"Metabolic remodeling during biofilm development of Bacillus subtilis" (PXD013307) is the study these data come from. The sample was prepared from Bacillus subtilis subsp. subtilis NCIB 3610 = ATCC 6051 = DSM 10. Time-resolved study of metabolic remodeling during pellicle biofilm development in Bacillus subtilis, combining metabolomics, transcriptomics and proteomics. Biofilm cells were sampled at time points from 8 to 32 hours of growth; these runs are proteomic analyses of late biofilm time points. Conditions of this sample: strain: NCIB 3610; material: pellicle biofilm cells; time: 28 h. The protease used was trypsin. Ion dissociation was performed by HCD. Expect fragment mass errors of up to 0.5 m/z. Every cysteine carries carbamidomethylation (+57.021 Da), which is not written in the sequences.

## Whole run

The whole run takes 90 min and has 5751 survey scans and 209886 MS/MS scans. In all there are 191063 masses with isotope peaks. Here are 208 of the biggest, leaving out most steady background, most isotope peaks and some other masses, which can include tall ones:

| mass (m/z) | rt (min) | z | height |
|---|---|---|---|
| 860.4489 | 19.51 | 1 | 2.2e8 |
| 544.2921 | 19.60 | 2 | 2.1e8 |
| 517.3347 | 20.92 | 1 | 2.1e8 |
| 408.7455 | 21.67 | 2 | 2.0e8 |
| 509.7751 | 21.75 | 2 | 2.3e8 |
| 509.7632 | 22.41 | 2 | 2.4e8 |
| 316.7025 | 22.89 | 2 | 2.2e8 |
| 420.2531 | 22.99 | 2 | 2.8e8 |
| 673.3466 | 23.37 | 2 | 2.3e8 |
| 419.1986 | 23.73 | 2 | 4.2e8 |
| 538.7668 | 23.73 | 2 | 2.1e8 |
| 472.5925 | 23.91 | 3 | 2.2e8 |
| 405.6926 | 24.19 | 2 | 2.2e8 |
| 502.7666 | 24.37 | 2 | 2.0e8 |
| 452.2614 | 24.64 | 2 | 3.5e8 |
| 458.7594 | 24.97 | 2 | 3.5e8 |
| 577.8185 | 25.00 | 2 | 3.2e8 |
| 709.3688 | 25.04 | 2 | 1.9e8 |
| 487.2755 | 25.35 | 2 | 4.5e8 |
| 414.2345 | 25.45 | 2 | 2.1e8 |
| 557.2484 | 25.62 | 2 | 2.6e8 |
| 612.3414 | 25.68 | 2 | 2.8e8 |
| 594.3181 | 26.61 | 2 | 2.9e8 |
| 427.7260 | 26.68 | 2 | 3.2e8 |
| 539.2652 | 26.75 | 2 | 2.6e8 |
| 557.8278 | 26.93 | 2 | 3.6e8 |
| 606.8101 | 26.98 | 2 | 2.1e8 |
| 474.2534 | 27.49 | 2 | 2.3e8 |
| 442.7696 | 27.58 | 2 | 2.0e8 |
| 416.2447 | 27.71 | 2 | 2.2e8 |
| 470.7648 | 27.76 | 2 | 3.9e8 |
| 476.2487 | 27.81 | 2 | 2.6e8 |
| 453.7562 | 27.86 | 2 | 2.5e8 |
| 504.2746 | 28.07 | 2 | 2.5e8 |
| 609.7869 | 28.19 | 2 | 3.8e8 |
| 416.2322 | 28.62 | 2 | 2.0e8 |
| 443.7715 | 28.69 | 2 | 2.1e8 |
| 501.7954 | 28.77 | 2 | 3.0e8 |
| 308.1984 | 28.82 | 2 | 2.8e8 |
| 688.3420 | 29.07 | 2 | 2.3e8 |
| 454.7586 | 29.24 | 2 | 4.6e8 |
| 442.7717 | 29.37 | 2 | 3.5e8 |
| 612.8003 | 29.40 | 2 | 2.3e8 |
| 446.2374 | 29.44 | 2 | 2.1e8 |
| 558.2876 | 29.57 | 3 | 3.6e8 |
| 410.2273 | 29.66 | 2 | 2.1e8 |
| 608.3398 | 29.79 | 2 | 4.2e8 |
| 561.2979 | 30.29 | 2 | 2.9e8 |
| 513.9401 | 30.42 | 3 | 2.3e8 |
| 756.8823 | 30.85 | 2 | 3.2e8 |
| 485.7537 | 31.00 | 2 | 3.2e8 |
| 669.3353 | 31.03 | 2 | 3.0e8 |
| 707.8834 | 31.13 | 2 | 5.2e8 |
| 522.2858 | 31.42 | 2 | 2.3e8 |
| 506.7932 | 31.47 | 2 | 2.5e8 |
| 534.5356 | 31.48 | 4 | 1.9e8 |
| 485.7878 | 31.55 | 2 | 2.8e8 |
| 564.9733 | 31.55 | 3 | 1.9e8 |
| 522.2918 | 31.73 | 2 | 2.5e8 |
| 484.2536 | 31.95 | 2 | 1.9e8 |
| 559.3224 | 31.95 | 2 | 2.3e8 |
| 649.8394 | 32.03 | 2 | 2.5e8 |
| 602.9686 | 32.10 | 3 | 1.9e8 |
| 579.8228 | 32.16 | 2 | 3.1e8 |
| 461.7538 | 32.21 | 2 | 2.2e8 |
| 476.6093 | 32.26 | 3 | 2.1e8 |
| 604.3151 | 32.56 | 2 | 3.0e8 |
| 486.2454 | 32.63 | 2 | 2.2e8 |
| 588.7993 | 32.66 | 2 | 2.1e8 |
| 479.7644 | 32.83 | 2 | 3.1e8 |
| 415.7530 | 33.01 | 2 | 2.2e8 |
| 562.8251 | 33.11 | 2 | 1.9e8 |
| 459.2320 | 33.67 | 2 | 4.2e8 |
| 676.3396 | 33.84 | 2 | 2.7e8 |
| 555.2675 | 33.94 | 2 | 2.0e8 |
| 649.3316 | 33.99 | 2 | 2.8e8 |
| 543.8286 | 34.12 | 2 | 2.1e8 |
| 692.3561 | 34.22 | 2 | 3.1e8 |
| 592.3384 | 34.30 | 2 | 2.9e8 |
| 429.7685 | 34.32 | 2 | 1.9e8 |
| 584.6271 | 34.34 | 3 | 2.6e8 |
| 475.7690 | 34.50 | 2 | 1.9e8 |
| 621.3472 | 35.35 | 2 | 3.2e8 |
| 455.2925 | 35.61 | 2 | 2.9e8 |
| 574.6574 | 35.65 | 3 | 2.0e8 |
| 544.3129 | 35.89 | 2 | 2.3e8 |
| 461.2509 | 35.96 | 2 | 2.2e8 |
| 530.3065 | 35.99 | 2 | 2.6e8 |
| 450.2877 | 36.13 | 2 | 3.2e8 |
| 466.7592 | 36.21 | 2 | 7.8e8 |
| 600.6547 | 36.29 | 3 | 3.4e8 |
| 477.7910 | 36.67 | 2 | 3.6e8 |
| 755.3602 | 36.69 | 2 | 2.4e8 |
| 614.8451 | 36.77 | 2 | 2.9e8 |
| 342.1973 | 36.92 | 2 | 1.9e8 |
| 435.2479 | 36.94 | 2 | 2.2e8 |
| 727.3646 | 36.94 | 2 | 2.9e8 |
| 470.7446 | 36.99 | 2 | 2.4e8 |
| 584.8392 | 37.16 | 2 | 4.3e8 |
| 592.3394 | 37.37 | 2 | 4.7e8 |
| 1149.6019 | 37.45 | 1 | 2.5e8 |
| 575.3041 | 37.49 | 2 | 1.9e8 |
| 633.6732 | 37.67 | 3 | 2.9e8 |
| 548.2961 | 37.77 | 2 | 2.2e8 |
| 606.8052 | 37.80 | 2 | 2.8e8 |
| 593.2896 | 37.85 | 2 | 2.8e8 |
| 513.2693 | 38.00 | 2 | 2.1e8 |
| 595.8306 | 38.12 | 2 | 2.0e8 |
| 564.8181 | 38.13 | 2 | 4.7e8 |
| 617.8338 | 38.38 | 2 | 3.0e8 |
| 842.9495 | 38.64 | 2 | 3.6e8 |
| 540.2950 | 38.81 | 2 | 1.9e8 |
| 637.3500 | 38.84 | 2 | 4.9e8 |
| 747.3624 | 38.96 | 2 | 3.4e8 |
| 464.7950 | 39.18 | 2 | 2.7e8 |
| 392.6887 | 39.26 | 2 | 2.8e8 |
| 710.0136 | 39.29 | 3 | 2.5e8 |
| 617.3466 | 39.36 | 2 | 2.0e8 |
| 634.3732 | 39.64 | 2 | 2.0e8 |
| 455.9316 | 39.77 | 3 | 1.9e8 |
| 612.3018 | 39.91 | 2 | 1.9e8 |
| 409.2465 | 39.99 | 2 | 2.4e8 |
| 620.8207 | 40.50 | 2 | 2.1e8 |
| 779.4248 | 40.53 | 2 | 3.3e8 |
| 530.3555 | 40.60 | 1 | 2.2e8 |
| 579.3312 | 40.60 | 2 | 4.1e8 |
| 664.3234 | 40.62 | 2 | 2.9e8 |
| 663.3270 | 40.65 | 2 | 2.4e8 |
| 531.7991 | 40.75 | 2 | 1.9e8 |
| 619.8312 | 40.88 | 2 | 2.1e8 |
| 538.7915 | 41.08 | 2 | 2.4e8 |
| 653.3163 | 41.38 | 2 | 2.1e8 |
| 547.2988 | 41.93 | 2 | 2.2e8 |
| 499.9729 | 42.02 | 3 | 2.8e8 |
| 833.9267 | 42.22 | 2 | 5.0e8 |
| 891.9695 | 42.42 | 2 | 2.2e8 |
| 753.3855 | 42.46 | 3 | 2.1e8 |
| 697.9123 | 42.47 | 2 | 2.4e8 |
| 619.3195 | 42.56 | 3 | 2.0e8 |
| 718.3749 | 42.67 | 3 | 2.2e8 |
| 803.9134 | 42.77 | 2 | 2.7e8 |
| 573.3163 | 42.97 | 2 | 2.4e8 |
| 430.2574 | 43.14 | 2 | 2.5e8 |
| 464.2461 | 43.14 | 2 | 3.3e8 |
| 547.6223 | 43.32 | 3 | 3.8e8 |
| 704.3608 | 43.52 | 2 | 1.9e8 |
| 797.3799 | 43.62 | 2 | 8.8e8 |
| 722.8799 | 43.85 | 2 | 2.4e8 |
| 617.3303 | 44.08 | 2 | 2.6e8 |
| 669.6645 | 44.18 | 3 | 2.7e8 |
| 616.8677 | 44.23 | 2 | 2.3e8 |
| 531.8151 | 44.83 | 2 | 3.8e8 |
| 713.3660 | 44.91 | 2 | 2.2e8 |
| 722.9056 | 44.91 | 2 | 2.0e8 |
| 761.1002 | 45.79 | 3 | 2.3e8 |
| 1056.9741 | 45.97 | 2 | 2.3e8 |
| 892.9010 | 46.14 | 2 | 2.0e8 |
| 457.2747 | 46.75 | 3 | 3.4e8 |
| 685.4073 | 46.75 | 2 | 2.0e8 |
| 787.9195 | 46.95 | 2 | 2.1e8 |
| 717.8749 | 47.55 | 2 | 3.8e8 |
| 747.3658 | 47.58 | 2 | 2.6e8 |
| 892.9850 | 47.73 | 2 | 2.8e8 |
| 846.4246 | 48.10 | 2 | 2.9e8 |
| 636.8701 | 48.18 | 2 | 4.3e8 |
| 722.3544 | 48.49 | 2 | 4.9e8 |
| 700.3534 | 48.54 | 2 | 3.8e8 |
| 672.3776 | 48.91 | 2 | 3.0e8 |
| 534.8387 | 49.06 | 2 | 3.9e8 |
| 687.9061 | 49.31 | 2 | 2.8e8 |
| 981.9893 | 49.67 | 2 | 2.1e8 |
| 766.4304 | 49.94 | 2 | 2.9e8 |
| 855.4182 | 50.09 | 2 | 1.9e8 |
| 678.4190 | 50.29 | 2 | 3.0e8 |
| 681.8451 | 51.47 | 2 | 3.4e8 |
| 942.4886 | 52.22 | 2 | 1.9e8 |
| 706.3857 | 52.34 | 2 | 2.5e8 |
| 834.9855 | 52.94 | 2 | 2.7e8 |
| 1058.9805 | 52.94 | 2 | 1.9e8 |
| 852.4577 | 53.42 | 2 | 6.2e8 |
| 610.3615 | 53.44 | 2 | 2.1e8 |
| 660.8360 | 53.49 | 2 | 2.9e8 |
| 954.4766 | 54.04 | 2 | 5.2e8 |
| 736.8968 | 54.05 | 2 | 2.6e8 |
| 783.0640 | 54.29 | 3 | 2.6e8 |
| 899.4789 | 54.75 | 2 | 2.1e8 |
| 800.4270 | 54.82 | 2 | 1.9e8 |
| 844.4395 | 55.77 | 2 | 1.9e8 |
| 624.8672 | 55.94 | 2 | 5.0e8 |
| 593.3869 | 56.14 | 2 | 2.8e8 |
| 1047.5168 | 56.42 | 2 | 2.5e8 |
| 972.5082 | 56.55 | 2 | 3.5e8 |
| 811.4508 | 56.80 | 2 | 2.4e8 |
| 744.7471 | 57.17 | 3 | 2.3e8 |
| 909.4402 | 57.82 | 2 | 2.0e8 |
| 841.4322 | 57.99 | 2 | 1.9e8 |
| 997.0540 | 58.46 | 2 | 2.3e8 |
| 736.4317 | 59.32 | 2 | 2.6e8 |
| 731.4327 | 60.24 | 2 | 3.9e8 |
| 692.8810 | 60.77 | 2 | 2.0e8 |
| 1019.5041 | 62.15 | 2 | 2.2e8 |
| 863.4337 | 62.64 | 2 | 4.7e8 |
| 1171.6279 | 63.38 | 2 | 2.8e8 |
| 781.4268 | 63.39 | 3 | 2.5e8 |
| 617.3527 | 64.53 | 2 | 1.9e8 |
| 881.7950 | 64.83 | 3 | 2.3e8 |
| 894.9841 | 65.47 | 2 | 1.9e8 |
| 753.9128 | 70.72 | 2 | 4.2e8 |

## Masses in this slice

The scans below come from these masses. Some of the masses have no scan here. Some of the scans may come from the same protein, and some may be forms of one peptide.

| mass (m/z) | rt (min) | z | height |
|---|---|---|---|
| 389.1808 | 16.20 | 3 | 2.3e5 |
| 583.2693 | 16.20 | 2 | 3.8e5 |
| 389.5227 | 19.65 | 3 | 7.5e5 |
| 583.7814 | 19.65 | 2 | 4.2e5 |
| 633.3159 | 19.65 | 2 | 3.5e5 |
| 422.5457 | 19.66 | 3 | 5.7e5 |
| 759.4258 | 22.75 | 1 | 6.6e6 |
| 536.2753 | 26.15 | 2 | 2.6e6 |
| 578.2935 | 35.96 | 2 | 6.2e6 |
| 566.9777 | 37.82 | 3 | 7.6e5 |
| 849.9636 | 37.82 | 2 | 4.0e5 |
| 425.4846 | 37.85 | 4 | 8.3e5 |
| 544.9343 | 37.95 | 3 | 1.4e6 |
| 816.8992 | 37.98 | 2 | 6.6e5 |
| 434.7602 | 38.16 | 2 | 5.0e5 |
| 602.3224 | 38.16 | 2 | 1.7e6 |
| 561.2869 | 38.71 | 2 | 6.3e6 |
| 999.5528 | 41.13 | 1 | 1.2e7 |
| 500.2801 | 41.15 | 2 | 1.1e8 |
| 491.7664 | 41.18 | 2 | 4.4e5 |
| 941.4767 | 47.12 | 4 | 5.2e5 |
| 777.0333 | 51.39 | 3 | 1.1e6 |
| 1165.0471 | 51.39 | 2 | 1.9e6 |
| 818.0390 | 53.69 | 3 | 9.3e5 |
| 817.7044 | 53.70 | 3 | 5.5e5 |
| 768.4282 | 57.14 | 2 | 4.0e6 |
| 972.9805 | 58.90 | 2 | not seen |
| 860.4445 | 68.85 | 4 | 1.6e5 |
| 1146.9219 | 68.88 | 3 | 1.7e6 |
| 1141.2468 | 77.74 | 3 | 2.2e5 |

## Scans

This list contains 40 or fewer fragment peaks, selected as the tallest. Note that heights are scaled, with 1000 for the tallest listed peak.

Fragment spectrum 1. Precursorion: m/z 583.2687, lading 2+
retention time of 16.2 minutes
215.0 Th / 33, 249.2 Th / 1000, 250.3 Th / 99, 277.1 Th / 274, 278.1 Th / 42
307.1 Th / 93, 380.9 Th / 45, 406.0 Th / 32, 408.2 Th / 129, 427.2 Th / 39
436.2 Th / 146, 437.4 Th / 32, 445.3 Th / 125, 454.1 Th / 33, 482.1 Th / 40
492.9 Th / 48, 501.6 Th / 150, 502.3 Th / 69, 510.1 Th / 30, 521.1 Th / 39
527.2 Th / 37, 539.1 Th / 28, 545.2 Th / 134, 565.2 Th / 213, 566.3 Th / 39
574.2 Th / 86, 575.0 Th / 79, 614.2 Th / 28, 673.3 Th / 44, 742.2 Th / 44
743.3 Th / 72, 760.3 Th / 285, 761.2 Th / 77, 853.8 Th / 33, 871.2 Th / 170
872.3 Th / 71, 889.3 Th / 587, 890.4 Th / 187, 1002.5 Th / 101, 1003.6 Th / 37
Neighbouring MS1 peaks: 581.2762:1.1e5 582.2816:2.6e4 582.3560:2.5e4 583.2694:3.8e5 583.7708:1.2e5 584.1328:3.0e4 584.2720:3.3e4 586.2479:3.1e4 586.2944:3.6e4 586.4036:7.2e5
Fragment matches: y2 at 307.1, y3 at 408.2, y4 at 545.2, y5 at 673.3, y6 at 760.3, y7 at 889.3, y7^2 at 445.3, y8 at 1002.5, y8^2 at 501.6, b2 at 277.1, b8^2 at 510.1, y4-H2O at 527.2, y6-H2O at 742.2, y6-NH3 at 743.3, y7-H2O at 871.2, y7-H2O^2 at 436.2, a2 at 249.2, parent-H2O^2 at 574.2, y6 isotope at 761.2, y7 isotope at 890.4, y8 isotope at 1003.6
Suggested sequence: YLESQHTCK (99%)
Source protein: Polyketide biosynthesis acyltransferase homolog PksD (pksD, O34877)

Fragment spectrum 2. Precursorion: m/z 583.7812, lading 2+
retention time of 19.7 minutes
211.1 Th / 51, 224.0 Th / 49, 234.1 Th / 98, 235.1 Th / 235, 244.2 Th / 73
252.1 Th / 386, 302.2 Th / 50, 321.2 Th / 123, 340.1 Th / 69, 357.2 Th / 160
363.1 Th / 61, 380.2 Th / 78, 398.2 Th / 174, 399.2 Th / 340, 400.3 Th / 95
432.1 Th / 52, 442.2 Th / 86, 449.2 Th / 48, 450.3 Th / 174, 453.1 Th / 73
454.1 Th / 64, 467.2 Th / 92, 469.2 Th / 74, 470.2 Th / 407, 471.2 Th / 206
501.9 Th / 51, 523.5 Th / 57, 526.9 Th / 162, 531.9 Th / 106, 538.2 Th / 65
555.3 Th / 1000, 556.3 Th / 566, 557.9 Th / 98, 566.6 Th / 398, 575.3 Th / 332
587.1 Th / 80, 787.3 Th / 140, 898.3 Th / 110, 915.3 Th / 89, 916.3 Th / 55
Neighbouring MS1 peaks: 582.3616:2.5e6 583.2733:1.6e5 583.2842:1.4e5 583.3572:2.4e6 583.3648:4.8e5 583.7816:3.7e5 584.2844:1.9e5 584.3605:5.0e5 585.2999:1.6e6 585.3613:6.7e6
Fragment matches: y3 at 321.2, y4 at 450.3, y5 at 587.1, y7 at 787.3, y9^2 at 526.9, b2 at 252.1, b3 at 380.2, b4 at 467.2, y4-H2O at 432.1, y8-NH3 at 898.3, b2-NH3 at 235.1, b3-NH3 at 363.1, b4-H2O at 449.2, a2 at 224.0, y2 or b2-H2O at 234.1, y8 or b8-H2O at 915.3
Suggested sequence: NHQSLHESSK (99%)
Source protein: Uncharacterized protein YxbC (yxbC, P46327)

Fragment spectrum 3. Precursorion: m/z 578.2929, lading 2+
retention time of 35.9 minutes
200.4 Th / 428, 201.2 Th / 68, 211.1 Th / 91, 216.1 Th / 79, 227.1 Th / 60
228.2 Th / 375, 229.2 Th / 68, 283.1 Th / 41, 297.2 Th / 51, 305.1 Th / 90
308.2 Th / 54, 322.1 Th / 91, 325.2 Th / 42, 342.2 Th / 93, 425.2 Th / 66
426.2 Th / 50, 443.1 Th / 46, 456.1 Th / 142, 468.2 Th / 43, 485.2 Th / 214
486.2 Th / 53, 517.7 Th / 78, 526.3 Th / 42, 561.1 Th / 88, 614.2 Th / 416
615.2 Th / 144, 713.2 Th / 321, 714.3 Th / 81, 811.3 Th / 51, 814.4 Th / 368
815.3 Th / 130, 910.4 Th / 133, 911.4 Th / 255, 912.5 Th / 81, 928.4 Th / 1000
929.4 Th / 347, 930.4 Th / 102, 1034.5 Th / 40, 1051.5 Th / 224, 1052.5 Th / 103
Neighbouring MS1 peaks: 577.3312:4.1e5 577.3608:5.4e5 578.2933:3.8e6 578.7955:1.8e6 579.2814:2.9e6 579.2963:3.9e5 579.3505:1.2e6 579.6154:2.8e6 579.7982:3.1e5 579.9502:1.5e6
Fragment matches: y2 at 322.1, y3 at 485.2, y4 at 614.2, y5 at 713.2, y6 at 814.4, y7 at 928.4, b2 at 228.2, b3 at 342.2, b4 at 443.1, y2-NH3 at 305.1, y3-NH3 at 468.2, y7-H2O at 910.4, y7-NH3 at 911.4, b2-NH3 at 211.1, b3-NH3 at 325.2, b4-H2O at 425.2, y3 isotope at 486.2, y4 isotope at 615.2, y5 isotope at 714.3, y6 isotope at 815.3, y7-NH3 isotope at 912.5, y7 isotope at 929.4
Suggested sequence: NLNTVEYFR (99%)
Source protein: Polyketide biosynthesis acyltransferase homolog PksD (pksD, O34877)

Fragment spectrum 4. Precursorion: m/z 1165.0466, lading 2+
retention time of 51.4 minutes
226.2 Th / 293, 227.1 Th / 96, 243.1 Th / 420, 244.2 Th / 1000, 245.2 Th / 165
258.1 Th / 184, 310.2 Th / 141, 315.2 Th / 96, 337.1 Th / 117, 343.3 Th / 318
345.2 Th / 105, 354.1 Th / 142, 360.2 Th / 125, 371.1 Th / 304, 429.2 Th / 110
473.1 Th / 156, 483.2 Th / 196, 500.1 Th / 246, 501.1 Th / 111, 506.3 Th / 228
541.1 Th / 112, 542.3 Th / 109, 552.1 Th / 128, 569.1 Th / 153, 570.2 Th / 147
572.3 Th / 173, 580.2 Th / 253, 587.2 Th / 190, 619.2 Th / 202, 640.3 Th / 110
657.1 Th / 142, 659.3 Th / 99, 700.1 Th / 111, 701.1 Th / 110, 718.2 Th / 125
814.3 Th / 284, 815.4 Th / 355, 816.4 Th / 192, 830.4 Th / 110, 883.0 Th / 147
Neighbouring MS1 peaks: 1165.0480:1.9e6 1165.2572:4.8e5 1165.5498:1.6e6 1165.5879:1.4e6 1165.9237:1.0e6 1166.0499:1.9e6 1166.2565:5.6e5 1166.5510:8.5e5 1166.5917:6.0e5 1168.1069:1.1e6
Fragment matches: y2 at 244.2, y3 at 343.3, y4 at 506.3, y5 at 619.2, y7 at 815.4, b2 at 243.1, b3 at 371.1, b4 at 500.1, b5 at 587.2, b6 at 718.2, b3-NH3 at 354.1, b4-NH3 at 483.2, y2-H2O or b2-NH3 at 226.2, b4 isotope at 501.1, y7 isotope at 816.4
Suggested sequence: NQQESMFEGDYANPVLYVPK (99%)
Source protein: Uncharacterized ABC transporter permease YvrN (yvrN, P46324)

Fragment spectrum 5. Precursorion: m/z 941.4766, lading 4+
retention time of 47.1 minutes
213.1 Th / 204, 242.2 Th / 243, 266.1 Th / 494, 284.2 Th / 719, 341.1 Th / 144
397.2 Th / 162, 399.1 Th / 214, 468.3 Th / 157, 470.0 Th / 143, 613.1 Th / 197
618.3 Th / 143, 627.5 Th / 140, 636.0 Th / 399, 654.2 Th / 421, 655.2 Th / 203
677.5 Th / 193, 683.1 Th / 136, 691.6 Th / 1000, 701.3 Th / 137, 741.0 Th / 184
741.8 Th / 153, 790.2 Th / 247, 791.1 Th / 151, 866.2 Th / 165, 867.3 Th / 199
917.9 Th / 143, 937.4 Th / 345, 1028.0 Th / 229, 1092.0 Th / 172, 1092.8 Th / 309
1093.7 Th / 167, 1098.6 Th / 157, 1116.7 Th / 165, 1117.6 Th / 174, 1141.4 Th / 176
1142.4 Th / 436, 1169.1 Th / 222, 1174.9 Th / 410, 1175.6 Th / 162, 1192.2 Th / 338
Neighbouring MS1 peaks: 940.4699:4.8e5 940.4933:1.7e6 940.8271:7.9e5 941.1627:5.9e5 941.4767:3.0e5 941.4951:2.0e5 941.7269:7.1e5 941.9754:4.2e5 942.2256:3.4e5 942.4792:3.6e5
Fragment matches: y2 at 284.2, y3 at 397.2, y4 at 468.3, y6 at 654.2, y8 at 866.2, y19^2 at 1092.8, y20^2 at 1142.4, y31^3 at 1174.9, b2 at 242.2, b6 at 701.3, b10 at 1116.7, b11^2 at 627.5, b12^2 at 691.6, b13^2 at 741.0, y2-H2O at 266.1, b10-H2O at 1098.6, y6 isotope at 655.2
Suggested sequence: KLTENDLNSTHQVVMINEAVRDELFPDGEALHK (90%)
Source protein: Uncharacterized ABC transporter permease YvrN (yvrN, P46324)

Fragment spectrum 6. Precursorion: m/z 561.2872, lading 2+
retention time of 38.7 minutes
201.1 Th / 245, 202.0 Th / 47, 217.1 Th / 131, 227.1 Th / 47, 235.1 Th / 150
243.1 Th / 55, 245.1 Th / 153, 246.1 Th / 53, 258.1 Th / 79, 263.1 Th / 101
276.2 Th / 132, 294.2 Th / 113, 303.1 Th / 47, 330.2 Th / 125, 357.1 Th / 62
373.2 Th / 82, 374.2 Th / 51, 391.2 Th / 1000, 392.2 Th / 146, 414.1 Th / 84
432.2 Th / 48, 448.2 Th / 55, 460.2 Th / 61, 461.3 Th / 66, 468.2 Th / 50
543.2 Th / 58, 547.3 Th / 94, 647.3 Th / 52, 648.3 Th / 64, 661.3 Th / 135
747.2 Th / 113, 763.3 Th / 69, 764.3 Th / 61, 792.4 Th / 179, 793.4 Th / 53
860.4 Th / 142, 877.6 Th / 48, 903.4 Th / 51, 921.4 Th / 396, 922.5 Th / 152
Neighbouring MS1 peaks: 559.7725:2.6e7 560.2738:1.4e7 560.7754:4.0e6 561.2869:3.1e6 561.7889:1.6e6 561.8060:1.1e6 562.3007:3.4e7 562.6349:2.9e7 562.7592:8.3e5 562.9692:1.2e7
Fragment matches: y2 at 294.2, y3 at 391.2, y5 at 547.3, y6 at 661.3, y7 at 792.4, y8 at 921.4, b2 at 201.1, b3 at 330.2, y2-H2O at 276.2, y3-H2O at 373.2, y8-H2O at 903.4, y3 isotope at 392.2, y7 isotope at 793.4, y8 isotope at 922.5
Suggested sequence: SIEMNGVPFK (99%)
Source protein: Uncharacterized ABC transporter permease YvrN (yvrN, P46324)

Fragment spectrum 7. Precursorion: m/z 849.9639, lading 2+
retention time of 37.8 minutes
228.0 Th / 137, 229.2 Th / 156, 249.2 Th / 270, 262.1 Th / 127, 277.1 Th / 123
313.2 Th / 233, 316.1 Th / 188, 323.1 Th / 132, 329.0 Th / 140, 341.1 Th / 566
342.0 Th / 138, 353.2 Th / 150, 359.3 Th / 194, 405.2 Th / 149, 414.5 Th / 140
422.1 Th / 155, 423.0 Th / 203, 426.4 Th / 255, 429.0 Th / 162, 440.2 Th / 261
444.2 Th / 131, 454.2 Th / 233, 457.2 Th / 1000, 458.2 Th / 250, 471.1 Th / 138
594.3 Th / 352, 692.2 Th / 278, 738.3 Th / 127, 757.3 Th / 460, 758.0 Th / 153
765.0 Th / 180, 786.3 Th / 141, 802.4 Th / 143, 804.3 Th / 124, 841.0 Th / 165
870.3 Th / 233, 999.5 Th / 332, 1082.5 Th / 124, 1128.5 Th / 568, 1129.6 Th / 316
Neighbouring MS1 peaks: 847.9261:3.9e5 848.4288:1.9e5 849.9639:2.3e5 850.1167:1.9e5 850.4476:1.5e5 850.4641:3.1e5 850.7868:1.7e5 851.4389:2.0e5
Fragment matches: y4 at 457.2, y5 at 594.3, y6 at 757.3, y7 at 870.3, y8 at 999.5, y9 at 1128.5, y13^2 at 765.0, y4-NH3 at 440.2, b4-H2O at 341.1, b5-H2O at 454.2, a5 at 444.2, parent-H2O^2 at 841.0, y4 isotope at 458.2, y9 isotope at 1129.6
Suggested sequence: IGTSIVEEIYHPGKR (99%)
Source protein: Polyketide biosynthesis acyltransferase homolog PksD (pksD, O34877)

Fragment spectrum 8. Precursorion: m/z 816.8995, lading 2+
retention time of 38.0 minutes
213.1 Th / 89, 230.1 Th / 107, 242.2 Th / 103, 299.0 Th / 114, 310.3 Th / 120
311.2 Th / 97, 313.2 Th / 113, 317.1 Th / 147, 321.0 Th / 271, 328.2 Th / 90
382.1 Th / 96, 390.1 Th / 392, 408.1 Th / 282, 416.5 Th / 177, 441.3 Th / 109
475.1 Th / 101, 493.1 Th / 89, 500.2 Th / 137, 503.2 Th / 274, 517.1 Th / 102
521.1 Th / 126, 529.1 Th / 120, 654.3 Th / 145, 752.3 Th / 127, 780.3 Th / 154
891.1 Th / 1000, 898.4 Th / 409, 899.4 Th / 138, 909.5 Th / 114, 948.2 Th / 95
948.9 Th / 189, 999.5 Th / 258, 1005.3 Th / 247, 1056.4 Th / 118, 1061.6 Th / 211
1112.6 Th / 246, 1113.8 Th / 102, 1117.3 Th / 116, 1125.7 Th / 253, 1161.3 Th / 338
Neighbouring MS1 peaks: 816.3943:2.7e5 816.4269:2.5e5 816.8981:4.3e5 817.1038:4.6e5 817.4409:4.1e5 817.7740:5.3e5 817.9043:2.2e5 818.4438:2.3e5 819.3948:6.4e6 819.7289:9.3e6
Fragment matches: y5 at 654.3, y7 at 898.4, y8 at 999.5, y9 at 1112.6, b2 at 321.0, b3 at 408.1, b4 at 521.1, y2-H2O at 242.2, b3-H2O at 390.1, b4-H2O at 503.2, a4 at 493.1, y4-NH3 or y8^2 at 500.2, y7 isotope at 899.4, y9 isotope at 1113.8
Suggested sequence: CCSIITPFHQELK (99%)
Source protein: Polyketide biosynthesis acyltransferase homolog PksD (pksD, O34877)

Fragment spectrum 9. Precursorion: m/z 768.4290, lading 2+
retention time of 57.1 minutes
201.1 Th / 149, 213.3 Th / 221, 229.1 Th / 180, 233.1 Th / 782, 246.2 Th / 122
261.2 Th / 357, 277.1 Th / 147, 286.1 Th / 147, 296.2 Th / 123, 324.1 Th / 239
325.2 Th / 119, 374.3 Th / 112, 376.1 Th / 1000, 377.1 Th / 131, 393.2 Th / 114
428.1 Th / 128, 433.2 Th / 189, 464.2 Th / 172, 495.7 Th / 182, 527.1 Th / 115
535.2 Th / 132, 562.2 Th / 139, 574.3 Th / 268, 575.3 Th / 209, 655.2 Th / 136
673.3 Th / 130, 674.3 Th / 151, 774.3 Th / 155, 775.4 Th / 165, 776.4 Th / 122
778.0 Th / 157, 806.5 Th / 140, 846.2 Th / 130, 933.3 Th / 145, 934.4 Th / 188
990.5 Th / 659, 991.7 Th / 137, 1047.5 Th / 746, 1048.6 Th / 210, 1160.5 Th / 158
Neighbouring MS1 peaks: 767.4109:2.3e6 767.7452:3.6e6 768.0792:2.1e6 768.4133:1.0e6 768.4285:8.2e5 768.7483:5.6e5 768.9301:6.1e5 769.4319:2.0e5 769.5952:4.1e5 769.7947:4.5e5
Fragment matches: y2 at 246.2, y3 at 393.2, y4 at 464.2, y5 at 535.2, y8 at 806.5, y10 at 990.5, y10^2 at 495.7, y11 at 1047.5, y12 at 1160.5, b2 at 261.2, b3 at 376.1, y2-NH3 at 229.1, a2 at 233.1, b3 isotope at 377.1, y10 isotope at 991.7, y11 isotope at 1048.6
Suggested sequence: FIDLGPSGTLAAFVK (99%)
Source protein: Polyketide biosynthesis acyltransferase homolog PksD (pksD, O34877)

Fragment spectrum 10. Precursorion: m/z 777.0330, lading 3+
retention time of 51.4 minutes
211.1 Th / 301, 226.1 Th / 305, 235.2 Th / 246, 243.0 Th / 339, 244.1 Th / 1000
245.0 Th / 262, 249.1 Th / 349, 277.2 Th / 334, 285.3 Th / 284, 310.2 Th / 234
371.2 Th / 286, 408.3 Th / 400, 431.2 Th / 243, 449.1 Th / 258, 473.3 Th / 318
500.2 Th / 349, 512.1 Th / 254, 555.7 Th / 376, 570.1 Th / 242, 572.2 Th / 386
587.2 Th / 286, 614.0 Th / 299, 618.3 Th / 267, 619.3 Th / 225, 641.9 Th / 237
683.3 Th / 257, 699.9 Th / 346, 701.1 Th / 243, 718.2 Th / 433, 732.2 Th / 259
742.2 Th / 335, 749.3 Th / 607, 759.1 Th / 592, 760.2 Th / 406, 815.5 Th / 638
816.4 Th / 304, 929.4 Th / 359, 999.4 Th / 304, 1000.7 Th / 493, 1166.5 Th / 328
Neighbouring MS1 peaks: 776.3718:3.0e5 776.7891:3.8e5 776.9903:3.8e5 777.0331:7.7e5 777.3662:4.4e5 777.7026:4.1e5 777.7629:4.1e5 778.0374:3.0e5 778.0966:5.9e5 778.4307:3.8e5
Same neutral mass as scan 4, in a different charge state and at about the same time. The peaks in common include scan 4's b2, b3, b4, b5, b6, y2, y5 and y7.
Fragment matches: y2 at 244.1, y5 at 619.3, y5^2 at 310.2, y7 at 815.5, y7^2 at 408.3, y8 at 929.4, y9 at 1000.7, b2 at 243.0, b3 at 371.2, b4 at 500.2, b5 at 587.2, b6 at 718.2, b10 at 1166.5, y2-H2O at 226.1, b5-NH3 at 570.1, y7 isotope at 816.4
Suggested sequence: NQQESMFEGDYANPVLYVPK (99%)
Source protein: Uncharacterized ABC transporter permease YvrN (yvrN, P46324)

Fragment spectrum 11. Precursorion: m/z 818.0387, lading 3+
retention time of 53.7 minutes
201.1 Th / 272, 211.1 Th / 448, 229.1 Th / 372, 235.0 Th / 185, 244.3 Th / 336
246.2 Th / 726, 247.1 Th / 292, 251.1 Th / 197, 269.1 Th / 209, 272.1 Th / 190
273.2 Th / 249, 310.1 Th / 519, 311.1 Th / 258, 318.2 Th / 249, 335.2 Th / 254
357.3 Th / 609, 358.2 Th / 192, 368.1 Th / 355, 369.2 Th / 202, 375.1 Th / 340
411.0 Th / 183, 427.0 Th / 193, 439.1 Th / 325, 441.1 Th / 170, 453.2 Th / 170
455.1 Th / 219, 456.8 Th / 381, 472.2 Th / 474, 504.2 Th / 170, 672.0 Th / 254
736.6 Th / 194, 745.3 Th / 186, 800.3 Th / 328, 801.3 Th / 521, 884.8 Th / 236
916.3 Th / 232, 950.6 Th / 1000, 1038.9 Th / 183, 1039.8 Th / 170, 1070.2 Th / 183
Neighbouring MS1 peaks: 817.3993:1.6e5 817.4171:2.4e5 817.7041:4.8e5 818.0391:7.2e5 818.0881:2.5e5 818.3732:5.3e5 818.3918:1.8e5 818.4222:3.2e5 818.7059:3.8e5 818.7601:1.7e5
Fragment matches: y3 at 335.2, y12^2 at 672.0, y13^2 at 745.3, y15^2 at 884.8, y18^2 at 1038.9, b2 at 246.2, b3 at 375.1, b2-NH3 at 229.1, y3-NH3 or y5^2 at 318.2, b4-NH3 or y4-NH3 at 455.1, y4 or b4 at 472.2
Suggested sequence: MNEPLVFMFSGQGSQYYHMGK with an M+1 precursor (90%)
Source protein: Polyketide biosynthesis acyltransferase homolog PksD (pksD, O34877)

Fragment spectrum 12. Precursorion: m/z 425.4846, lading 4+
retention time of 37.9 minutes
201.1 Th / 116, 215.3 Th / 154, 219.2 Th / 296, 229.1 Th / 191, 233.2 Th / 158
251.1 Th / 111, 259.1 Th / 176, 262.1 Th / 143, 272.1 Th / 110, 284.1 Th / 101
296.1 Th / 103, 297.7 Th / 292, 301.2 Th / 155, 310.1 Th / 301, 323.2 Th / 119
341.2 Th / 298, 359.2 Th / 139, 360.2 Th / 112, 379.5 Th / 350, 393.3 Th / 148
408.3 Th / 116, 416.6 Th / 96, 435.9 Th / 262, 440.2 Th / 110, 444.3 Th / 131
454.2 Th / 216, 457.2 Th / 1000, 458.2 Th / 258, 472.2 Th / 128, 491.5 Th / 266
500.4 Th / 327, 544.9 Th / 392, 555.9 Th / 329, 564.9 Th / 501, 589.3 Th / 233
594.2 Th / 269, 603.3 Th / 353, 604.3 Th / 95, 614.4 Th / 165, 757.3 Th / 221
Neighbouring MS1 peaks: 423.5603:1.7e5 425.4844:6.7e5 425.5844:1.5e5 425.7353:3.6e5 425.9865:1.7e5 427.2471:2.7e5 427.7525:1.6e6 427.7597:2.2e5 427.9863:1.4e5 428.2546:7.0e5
Same neutral mass as scan 7, in a different charge state and at about the same time. The peaks in common include that scan's y4, y5 and y6.
Fragment matches: y4 at 457.2, y5 at 594.2, y5^2 at 297.7, y6 at 757.3, y6^2 at 379.5, y7^2 at 435.9, y8^2 at 500.4, y9^2 at 564.9, y10^2 at 614.4, b3 at 272.1, b4 at 359.2, b5 at 472.2, y4-NH3 at 440.2, b4-H2O at 341.2, b5-H2O at 454.2, y4 isotope at 458.2
Suggested sequence: IGTSIVEEIYHPGKR (99%)
Source protein: Polyketide biosynthesis acyltransferase homolog PksD (pksD, O34877)

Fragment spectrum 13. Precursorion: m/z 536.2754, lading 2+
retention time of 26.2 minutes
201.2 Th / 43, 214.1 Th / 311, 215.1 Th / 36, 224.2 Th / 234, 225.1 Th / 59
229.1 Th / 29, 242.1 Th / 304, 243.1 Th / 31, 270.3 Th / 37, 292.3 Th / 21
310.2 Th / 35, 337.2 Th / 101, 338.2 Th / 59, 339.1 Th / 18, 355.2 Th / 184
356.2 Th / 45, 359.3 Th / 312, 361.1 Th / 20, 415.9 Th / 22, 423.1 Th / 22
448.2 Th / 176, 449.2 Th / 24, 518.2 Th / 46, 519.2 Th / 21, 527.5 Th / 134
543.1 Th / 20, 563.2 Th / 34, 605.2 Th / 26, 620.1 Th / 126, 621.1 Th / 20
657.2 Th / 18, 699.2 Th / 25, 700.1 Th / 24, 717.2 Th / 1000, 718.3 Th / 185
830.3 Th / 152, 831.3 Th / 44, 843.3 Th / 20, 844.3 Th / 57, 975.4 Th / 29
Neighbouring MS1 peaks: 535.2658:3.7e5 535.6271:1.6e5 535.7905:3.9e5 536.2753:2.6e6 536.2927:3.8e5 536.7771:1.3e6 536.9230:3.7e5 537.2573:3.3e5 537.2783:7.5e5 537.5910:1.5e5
Fragment matches: y3 at 361.1, y4 at 448.2, y5 at 563.2, y6 at 620.1, y7 at 717.2, y7^2 at 359.3, y8 at 830.3, y8^2 at 415.9, b2 at 242.1, b3 at 355.2, y7-H2O at 699.2, b2-H2O at 224.2, b3-H2O at 337.2, a2 at 214.1, parent-H2O^2 at 527.5, b3 isotope at 356.2, y4 isotope at 449.2, y6 isotope at 621.1, y7 isotope at 718.3, y8 isotope at 831.3
Suggested sequence: QLIPGDSADR (99%)
Source protein: Polyketide biosynthesis acyltransferase homolog PksD (pksD, O34877)

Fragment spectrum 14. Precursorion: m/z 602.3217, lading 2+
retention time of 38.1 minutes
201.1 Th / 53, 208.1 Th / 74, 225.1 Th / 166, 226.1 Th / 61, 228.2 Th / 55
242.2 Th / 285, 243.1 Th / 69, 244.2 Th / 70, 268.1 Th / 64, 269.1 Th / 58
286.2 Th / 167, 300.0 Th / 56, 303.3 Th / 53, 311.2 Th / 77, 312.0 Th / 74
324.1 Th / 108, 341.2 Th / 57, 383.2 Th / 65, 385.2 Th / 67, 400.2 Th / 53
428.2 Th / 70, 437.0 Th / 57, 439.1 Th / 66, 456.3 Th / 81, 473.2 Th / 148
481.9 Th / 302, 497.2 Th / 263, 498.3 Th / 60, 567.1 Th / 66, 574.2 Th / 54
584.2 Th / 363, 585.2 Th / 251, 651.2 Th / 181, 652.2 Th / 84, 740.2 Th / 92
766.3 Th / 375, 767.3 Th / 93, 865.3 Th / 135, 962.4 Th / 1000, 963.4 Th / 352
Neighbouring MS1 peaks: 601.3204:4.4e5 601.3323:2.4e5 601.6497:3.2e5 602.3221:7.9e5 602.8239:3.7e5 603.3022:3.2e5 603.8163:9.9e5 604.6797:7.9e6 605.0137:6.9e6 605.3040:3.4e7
Fragment matches: y5 at 651.2, y6 at 766.3, y7 at 865.3, y8 at 962.4, y8^2 at 481.9, b2 at 242.2, b2-NH3 at 225.1, y5 isotope at 652.2, y6 isotope at 767.3, y8 isotope at 963.4
Suggested sequence: LQPVDALRYE (99%)
Source protein: Uncharacterized ABC transporter permease YvrN (yvrN, P46324)

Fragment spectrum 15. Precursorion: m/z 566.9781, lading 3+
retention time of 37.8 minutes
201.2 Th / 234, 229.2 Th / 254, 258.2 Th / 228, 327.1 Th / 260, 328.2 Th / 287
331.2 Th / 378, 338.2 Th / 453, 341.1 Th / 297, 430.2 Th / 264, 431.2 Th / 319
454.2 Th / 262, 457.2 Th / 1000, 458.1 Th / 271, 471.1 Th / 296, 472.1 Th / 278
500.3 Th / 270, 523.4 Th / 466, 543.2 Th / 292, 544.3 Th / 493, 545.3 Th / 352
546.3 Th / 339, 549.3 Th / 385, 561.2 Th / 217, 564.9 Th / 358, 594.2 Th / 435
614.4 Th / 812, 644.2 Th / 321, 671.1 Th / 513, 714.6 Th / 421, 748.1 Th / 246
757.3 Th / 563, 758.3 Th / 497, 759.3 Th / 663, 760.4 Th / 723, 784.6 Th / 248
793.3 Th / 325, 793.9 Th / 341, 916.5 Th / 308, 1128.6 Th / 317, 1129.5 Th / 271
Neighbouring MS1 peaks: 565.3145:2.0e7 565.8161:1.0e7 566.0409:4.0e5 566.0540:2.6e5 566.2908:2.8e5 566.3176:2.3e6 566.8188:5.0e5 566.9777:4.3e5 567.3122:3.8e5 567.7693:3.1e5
Same neutral mass as scan 7, in a different charge state and at about the same time. The peaks in common include scan 7's y4, y5, y6 and y9.
Fragment matches: y4 at 457.2, y4^2 at 229.2, y5 at 594.2, y6 at 757.3, y8^2 at 500.3, y9 at 1128.6, y9^2 at 564.9, y10^2 at 614.4, y11^2 at 671.1, y12^2 at 714.6, y14^2 at 793.9, y14-H2O^2 at 784.6, b4-H2O at 341.1, b5-H2O at 454.2, b10-H2O^2 at 544.3, parent-H2O^3 at 561.2, y4 isotope at 458.1, y9 isotope at 1129.5
Suggested sequence: IGTSIVEEIYHPGKR (99%)
Source protein: Polyketide biosynthesis acyltransferase homolog PksD (pksD, O34877)

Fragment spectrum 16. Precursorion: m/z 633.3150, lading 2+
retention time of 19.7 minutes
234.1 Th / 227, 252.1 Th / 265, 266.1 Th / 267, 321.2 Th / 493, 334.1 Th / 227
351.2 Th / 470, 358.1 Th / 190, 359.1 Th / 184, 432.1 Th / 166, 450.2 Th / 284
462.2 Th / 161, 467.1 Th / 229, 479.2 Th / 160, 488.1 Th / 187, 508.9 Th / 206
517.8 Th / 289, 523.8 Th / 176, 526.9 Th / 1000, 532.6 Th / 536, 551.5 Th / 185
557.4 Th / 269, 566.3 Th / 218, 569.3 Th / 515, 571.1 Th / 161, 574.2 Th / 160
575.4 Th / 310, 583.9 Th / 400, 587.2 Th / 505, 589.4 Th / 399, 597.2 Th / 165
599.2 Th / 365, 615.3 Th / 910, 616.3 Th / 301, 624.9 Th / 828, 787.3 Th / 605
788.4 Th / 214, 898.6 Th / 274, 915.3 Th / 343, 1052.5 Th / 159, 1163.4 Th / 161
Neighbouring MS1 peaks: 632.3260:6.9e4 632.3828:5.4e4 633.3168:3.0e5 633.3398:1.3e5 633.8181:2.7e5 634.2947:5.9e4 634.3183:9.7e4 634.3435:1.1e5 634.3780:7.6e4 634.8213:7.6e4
Against scan 2, the neutral mass is about 99.07 Da heavier. The two peak together, so the shorter may have broken off the longer in the ion source. Shared peaks include scan 2's y3, y4, y5, y7 and y9^2. Shifted by that mass: that scan's b2 to 351.2 (b3 here), b3 to 479.2 (b4 here), b4 to 566.3 (b5 here).
Fragment matches: y2 at 234.1, y3 at 321.2, y4 at 450.2, y5 at 587.2, y7 at 787.3, y8 at 915.3, y9 at 1052.5, y9^2 at 526.9, y10^2 at 583.9, b3 at 351.2, b4 at 479.2, b5 at 566.3, y4-H2O at 432.1, y9-H2O^2 at 517.8, b3-NH3 at 334.1, b4-NH3 at 462.2, y7 isotope at 788.4
Suggested sequence: VNHQSLHESSK (99%)
Source protein: Uncharacterized protein YxbC (yxbC, P46327)

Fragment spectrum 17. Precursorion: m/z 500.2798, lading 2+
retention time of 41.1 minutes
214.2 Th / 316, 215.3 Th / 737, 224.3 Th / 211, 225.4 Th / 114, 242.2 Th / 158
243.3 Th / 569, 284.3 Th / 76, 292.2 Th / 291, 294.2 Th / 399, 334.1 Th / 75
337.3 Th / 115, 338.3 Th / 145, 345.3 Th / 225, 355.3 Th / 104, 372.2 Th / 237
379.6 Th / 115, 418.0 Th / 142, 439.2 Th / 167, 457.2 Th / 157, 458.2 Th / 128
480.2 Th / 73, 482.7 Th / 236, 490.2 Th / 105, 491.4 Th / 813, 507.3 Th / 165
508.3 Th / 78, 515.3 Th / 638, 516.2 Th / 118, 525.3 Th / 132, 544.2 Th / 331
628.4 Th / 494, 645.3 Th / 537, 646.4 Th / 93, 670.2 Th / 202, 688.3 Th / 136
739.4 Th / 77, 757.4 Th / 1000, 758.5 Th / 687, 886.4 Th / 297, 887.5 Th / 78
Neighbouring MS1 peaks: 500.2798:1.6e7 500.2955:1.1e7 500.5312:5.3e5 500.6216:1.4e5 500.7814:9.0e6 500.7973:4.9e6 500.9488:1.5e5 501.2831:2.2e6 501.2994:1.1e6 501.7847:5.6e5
Fragment matches: y2 at 294.2, y3 at 457.2, y4 at 544.2, y5 at 645.3, b2 at 242.2, b3 at 355.3, b7^2 at 418.0, b2-H2O at 224.3, b3-H2O at 337.3, b3-NH3 at 338.3, b5-H2O at 525.3, b6-H2O at 688.3, a2 at 214.2, y3-H2O or b4-NH3 at 439.2, parent-H2O^2 at 491.4, y5 isotope at 646.4
Suggested sequence: QLLTSYKF (99%)
Source protein: Uncharacterized protein YxbC (yxbC, P46327)

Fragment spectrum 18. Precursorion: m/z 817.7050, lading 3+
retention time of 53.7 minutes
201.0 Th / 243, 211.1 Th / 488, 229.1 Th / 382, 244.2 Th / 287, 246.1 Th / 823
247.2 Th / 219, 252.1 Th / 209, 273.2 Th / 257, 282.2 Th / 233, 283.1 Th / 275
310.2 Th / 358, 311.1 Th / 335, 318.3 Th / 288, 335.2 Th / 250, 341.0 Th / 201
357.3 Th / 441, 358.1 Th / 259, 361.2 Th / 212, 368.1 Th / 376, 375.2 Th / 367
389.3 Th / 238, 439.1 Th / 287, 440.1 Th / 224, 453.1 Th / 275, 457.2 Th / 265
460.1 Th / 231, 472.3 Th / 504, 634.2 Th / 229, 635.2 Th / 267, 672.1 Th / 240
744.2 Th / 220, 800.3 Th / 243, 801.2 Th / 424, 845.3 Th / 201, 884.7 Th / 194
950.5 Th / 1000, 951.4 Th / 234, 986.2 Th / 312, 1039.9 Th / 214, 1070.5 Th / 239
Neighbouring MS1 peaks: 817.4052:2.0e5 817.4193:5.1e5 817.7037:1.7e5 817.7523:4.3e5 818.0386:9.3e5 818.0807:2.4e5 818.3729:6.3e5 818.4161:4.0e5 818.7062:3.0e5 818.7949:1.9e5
Fragment matches: y3 at 335.2, y4 at 472.3, y5 at 635.2, y9 at 1070.5, y12^2 at 672.1, y15^2 at 884.7, b2 at 246.1, b3 at 375.2, b2-NH3 at 229.1
Suggested sequence: MNEPLVFMFSGQGSQYYHMGK (90%)
Source protein: Polyketide biosynthesis acyltransferase homolog PksD (pksD, O34877)

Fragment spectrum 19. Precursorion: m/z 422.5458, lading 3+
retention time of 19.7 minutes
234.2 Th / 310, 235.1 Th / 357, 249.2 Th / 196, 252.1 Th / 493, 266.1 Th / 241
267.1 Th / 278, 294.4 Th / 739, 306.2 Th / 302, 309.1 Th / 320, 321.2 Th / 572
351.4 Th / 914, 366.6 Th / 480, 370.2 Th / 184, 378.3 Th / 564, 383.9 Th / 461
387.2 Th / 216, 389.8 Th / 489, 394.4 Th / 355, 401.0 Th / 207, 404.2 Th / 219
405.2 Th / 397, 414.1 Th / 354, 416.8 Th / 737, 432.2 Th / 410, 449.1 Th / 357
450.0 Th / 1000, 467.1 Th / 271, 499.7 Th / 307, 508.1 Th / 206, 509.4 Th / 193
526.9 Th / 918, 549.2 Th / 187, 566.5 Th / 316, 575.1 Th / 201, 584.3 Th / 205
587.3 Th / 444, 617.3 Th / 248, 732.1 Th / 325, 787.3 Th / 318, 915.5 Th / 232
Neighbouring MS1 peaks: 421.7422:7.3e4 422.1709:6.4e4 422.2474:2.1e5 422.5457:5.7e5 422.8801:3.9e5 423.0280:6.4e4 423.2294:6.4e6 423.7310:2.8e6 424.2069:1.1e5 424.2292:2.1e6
The same neutral mass as scan 16, in a different charge state and at about the same time. Shared peaks include scan 16's y2, y3, y4, y5, y7, y8, y9^2 and y10^2.
Fragment matches: y2 at 234.2, y3 at 321.2, y4 at 450.0, y5 at 587.3, y5^2 at 294.4, y7 at 787.3, y7^2 at 394.4, y8 at 915.5, y8^3 at 306.2, y9^2 at 526.9, y10^2 at 584.3, y10^3 at 389.8, b5 at 566.5, b9-H2O^2 or b9-NH3^2 at 508.1, parent-H2O^3 at 416.8
Suggested sequence: VNHQSLHESSK (99%)
Source protein: Uncharacterized protein YxbC (yxbC, P46327)

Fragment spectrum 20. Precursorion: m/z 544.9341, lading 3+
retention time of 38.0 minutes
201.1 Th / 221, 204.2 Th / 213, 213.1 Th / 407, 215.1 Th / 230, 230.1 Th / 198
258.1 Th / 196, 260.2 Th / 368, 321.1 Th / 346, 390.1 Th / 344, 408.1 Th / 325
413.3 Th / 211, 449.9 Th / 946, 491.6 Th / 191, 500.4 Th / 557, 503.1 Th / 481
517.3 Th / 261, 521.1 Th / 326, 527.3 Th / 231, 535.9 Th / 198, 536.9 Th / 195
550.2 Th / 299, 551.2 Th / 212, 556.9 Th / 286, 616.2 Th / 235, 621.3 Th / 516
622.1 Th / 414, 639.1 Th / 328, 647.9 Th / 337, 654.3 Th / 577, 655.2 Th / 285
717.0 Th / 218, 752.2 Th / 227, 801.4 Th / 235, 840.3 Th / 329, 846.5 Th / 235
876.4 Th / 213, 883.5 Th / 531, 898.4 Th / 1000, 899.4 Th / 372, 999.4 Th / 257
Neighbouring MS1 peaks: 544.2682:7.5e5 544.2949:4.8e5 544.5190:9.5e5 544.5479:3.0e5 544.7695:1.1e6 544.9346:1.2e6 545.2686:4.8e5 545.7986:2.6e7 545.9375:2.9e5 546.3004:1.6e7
Same neutral mass as scan 8, at another charge and at about the same time. The peaks in common include scan 8's b2, b3, b4, y5, y7 and y8.
Fragment matches: y2 at 260.2, y4 at 517.3, y5 at 654.3, y6 at 801.4, y7 at 898.4, y7^2 at 449.9, y8 at 999.4, y8^2 at 500.4, y9^2 at 556.9, b2 at 321.1, b3 at 408.1, b4 at 521.1, b3-H2O at 390.1, b5-H2O at 616.2, y5 isotope at 655.2, y7 isotope at 899.4
Suggested sequence: CCSIITPFHQELK (99%)
Source protein: Polyketide biosynthesis acyltransferase homolog PksD (pksD, O34877)

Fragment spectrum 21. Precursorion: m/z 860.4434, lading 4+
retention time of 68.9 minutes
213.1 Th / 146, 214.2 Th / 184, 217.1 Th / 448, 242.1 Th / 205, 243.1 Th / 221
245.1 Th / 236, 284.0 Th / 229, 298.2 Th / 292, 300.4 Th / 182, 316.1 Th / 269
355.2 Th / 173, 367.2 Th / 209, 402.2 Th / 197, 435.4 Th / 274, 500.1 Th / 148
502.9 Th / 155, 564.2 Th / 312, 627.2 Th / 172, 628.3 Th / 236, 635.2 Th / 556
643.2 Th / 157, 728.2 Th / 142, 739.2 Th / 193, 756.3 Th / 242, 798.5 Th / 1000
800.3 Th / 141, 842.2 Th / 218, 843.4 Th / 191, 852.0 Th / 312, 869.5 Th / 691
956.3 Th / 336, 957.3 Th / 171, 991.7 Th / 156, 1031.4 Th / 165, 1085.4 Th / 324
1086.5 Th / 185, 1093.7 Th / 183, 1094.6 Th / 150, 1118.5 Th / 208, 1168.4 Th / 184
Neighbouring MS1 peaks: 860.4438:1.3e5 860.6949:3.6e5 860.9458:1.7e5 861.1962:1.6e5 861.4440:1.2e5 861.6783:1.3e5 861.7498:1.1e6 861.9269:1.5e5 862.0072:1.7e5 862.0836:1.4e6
Fragment matches: y4 at 564.2, y5 at 635.2, y6 at 798.5, y8 at 956.3, y9 at 1085.4, y11^2 at 627.2, b2 at 242.1, b3 at 355.2, b5 at 643.2, b6 at 756.3, b19^2 at 1093.7, b6-NH3 at 739.2, a2 at 214.2, y7 or b7 at 869.5, y8 isotope at 957.3, y9 isotope at 1086.5
Suggested sequence: QILCQLLPVSYAFHSSLIDPAESAYAEFLR (90%)
Source protein: Polyketide biosynthesis acyltransferase homolog PksD (pksD, O34877)

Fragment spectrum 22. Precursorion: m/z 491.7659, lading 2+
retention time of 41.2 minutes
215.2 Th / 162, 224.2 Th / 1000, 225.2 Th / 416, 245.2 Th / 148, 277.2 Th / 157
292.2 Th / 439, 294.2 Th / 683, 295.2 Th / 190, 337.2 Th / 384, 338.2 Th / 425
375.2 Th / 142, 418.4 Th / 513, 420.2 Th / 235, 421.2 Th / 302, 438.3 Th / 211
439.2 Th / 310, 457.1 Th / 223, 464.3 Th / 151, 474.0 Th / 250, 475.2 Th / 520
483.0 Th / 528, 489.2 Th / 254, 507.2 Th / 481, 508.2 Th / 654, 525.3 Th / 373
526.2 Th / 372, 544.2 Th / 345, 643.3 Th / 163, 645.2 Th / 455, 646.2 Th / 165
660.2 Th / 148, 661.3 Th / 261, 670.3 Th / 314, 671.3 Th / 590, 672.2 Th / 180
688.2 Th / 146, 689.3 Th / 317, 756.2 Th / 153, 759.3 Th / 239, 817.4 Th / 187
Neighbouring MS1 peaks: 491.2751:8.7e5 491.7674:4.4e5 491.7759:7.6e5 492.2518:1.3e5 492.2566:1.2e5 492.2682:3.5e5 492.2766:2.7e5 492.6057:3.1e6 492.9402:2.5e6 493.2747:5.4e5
Compared with scan 17, the neutral mass is about 17.03 Da lighter. Shared peaks include scan 17's y2, y3, y4 and y5. Shifted by that mass: scan 17's b3 to 338.2.
Fragment matches: y2 at 294.2, y3 at 457.1, y4 at 544.2, y5 at 645.2, b3 at 338.2, b6 at 689.3, b7 at 817.4, b4-H2O at 421.2, b4 or y3-H2O at 439.2, parent-H2O^2 at 483.0, y5 isotope at 646.2
Suggested sequence: [-17.0265]-QLLTSYKF (99%)
Source protein: Uncharacterized protein YxbC (yxbC, P46327)

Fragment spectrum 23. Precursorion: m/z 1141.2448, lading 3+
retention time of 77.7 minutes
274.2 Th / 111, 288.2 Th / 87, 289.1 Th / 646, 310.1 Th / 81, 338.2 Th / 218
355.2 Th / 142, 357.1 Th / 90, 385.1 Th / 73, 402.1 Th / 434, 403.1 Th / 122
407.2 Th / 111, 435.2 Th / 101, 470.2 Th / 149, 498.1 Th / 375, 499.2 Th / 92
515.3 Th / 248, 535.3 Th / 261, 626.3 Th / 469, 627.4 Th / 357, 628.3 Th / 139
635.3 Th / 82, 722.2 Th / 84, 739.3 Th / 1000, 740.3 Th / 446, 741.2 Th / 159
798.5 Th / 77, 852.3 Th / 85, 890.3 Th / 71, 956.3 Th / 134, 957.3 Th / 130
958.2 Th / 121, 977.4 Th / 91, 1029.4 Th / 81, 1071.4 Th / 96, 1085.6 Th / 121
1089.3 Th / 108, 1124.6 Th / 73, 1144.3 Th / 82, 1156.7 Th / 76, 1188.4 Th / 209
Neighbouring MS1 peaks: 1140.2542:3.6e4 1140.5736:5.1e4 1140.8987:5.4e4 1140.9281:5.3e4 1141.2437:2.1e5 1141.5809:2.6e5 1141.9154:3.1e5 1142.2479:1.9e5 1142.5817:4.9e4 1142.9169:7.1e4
Compared with scan 21, the neutral mass is about 17.03 Da lighter. The peaks in common include scan 21's y5, y6, y8 and y9. Moved by the same mass: scan 21's b3 to 338.2, b5 to 626.3, b6 to 739.3.
Fragment matches: y2 at 288.2, y3 at 435.2, y5 at 635.3, y6 at 798.5, y8 at 956.3, y9 at 1085.6, y10 at 1156.7, y20^2 at 1144.3, b3 at 338.2, b4 at 498.1, b5 at 626.3, b6 at 739.3, b20-H2O^2 at 1124.6, a3 at 310.1, a4 at 470.2, b7 or y7-NH3 at 852.3, b4 isotope at 499.2, b6 isotope at 740.3
Suggested sequence: [-17.0265]-QILCQLLPVSYAFHSSLIDPAESAYAEFLR (99%)
Source protein: Polyketide biosynthesis acyltransferase homolog PksD (pksD, O34877)

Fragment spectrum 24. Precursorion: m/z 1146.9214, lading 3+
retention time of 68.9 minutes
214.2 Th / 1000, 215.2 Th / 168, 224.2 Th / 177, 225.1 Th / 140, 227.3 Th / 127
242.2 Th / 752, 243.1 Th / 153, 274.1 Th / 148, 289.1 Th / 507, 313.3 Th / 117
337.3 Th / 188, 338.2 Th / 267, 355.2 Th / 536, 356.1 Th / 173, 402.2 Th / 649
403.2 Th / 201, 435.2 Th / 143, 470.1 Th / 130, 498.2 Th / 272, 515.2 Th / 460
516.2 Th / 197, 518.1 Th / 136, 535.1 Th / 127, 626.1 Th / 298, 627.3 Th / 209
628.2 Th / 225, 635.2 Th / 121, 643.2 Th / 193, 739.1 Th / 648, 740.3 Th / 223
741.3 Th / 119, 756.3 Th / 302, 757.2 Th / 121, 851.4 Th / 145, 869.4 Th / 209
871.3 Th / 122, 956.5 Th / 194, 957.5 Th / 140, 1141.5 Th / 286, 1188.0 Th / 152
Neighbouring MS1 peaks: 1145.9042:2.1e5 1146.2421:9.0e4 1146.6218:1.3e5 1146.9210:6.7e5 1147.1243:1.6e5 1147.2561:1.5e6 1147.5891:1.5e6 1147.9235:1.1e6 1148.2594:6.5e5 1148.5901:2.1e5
Same neutral mass as scan 21, in a different charge state and at about the same time. The peaks in common include scan 21's b2, b3, b5, b6, y5 and y8.
Fragment matches: y3 at 435.2, y5 at 635.2, y8 at 956.5, y21^2 at 1188.0, b2 at 242.2, b3 at 355.2, b4 at 515.2, b5 at 643.2, b6 at 756.3, b3-NH3 at 338.2, b4-NH3 at 498.2, a2 at 214.2, b7-H2O or y7-H2O at 851.4, y7 or b7 at 869.4, b3 isotope at 356.1, b4 isotope at 516.2, b6 isotope at 757.2, y8 isotope at 957.5
Suggested sequence: QILCQLLPVSYAFHSSLIDPAESAYAEFLR (90%)
Source protein: Polyketide biosynthesis acyltransferase homolog PksD (pksD, O34877)

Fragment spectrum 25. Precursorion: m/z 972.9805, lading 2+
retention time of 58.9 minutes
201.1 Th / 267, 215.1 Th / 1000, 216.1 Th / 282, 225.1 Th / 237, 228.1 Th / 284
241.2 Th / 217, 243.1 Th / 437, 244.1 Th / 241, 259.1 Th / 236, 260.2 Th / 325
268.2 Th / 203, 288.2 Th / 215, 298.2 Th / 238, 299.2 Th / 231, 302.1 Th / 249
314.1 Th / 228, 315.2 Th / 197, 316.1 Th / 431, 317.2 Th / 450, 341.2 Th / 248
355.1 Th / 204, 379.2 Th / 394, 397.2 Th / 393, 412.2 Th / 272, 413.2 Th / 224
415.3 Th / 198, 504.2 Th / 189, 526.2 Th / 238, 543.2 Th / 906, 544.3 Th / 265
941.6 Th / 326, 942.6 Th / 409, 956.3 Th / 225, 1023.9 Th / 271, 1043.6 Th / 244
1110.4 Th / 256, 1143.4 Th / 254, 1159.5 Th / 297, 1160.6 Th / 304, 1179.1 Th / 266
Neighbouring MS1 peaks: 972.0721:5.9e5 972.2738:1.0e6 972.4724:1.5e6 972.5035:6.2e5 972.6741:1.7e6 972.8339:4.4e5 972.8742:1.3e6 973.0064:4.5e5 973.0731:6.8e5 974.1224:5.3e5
Fragment matches: nothing assigned
Suggested sequence: no confident match

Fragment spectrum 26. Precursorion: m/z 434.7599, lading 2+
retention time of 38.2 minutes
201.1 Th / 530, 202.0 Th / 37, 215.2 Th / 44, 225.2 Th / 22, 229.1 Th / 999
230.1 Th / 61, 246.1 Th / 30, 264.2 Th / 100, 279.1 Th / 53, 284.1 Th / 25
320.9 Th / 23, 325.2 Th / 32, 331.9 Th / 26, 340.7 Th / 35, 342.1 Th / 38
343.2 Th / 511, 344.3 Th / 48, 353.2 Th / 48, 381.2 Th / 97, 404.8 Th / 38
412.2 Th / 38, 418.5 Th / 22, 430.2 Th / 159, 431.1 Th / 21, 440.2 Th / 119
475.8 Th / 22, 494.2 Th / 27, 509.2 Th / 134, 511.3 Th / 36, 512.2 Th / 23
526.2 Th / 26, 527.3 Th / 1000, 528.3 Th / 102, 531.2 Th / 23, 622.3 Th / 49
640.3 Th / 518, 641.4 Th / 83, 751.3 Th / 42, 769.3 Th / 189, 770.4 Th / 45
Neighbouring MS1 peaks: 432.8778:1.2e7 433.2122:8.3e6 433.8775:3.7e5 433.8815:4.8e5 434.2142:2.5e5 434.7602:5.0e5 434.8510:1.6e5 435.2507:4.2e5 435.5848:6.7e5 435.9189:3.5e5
Fragment matches: nothing assigned
Suggested sequence: no peptide assigned

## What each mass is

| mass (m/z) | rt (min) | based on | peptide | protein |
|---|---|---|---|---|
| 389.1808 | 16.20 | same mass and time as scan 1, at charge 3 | YLESQHTCK | pksD |
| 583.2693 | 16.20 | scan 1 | YLESQHTCK | pksD |
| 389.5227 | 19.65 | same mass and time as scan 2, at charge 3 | NHQSLHESSK | yxbC |
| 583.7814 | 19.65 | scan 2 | NHQSLHESSK | yxbC |
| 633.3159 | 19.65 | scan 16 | VNHQSLHESSK | yxbC |
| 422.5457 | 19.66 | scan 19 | VNHQSLHESSK | yxbC |
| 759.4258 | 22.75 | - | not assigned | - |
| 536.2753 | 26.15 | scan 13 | QLIPGDSADR | pksD |
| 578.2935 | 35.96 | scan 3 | NLNTVEYFR | pksD |
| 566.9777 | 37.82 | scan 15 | IGTSIVEEIYHPGKR | pksD |
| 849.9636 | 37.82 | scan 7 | IGTSIVEEIYHPGKR | pksD |
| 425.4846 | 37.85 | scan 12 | IGTSIVEEIYHPGKR | pksD |
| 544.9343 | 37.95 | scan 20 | CCSIITPFHQELK | pksD |
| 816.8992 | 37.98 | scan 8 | CCSIITPFHQELK | pksD |
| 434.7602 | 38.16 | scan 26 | not assigned | - |
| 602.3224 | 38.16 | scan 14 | LQPVDALRYE | yvrN |
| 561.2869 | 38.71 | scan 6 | SIEMNGVPFK | yvrN |
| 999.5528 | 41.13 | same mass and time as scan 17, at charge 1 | QLLTSYKF | yxbC |
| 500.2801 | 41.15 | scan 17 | QLLTSYKF | yxbC |
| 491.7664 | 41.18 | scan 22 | [-17.0265]-QLLTSYKF | yxbC |
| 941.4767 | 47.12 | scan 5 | KLTENDLNSTHQVVMINEAVRDELFPDGEALHK | yvrN |
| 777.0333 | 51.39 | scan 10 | NQQESMFEGDYANPVLYVPK | yvrN |
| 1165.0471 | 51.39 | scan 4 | NQQESMFEGDYANPVLYVPK | yvrN |
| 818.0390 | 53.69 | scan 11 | MNEPLVFMFSGQGSQYYHMGK with an M+1 precursor | pksD |
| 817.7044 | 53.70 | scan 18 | MNEPLVFMFSGQGSQYYHMGK | pksD |
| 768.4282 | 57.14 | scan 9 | FIDLGPSGTLAAFVK | pksD |
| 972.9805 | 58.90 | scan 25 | not assigned | - |
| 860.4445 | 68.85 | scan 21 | QILCQLLPVSYAFHSSLIDPAESAYAEFLR | pksD |
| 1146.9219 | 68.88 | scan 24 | QILCQLLPVSYAFHSSLIDPAESAYAEFLR | pksD |
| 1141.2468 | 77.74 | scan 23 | [-17.0265]-QILCQLLPVSYAFHSSLIDPAESAYAEFLR | pksD |

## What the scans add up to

- Scans 1, 3, 7, 8, 9, 11, 12, 13, 15, 18, 20, 21, 23 and 24: 8 peptides of Polyketide biosynthesis acyltransferase homolog PksD (pksD, O34877). These scans cover residues 1-21, 45-59, 188-217 and 261-316 of its 324 residues.
- Scans 2, 16, 17, 19 and 22: 3 peptides of Uncharacterized protein YxbC (yxbC, P46327). These scans cover residues 267-277 and 323-330 of its 330 residues.
- Scans 4, 5, 6, 10 and 14: 4 peptides of Uncharacterized ABC transporter permease YvrN (yvrN, P46324). These scans cover residues 144-186, 195-214 and 400-409 of its 409 residues.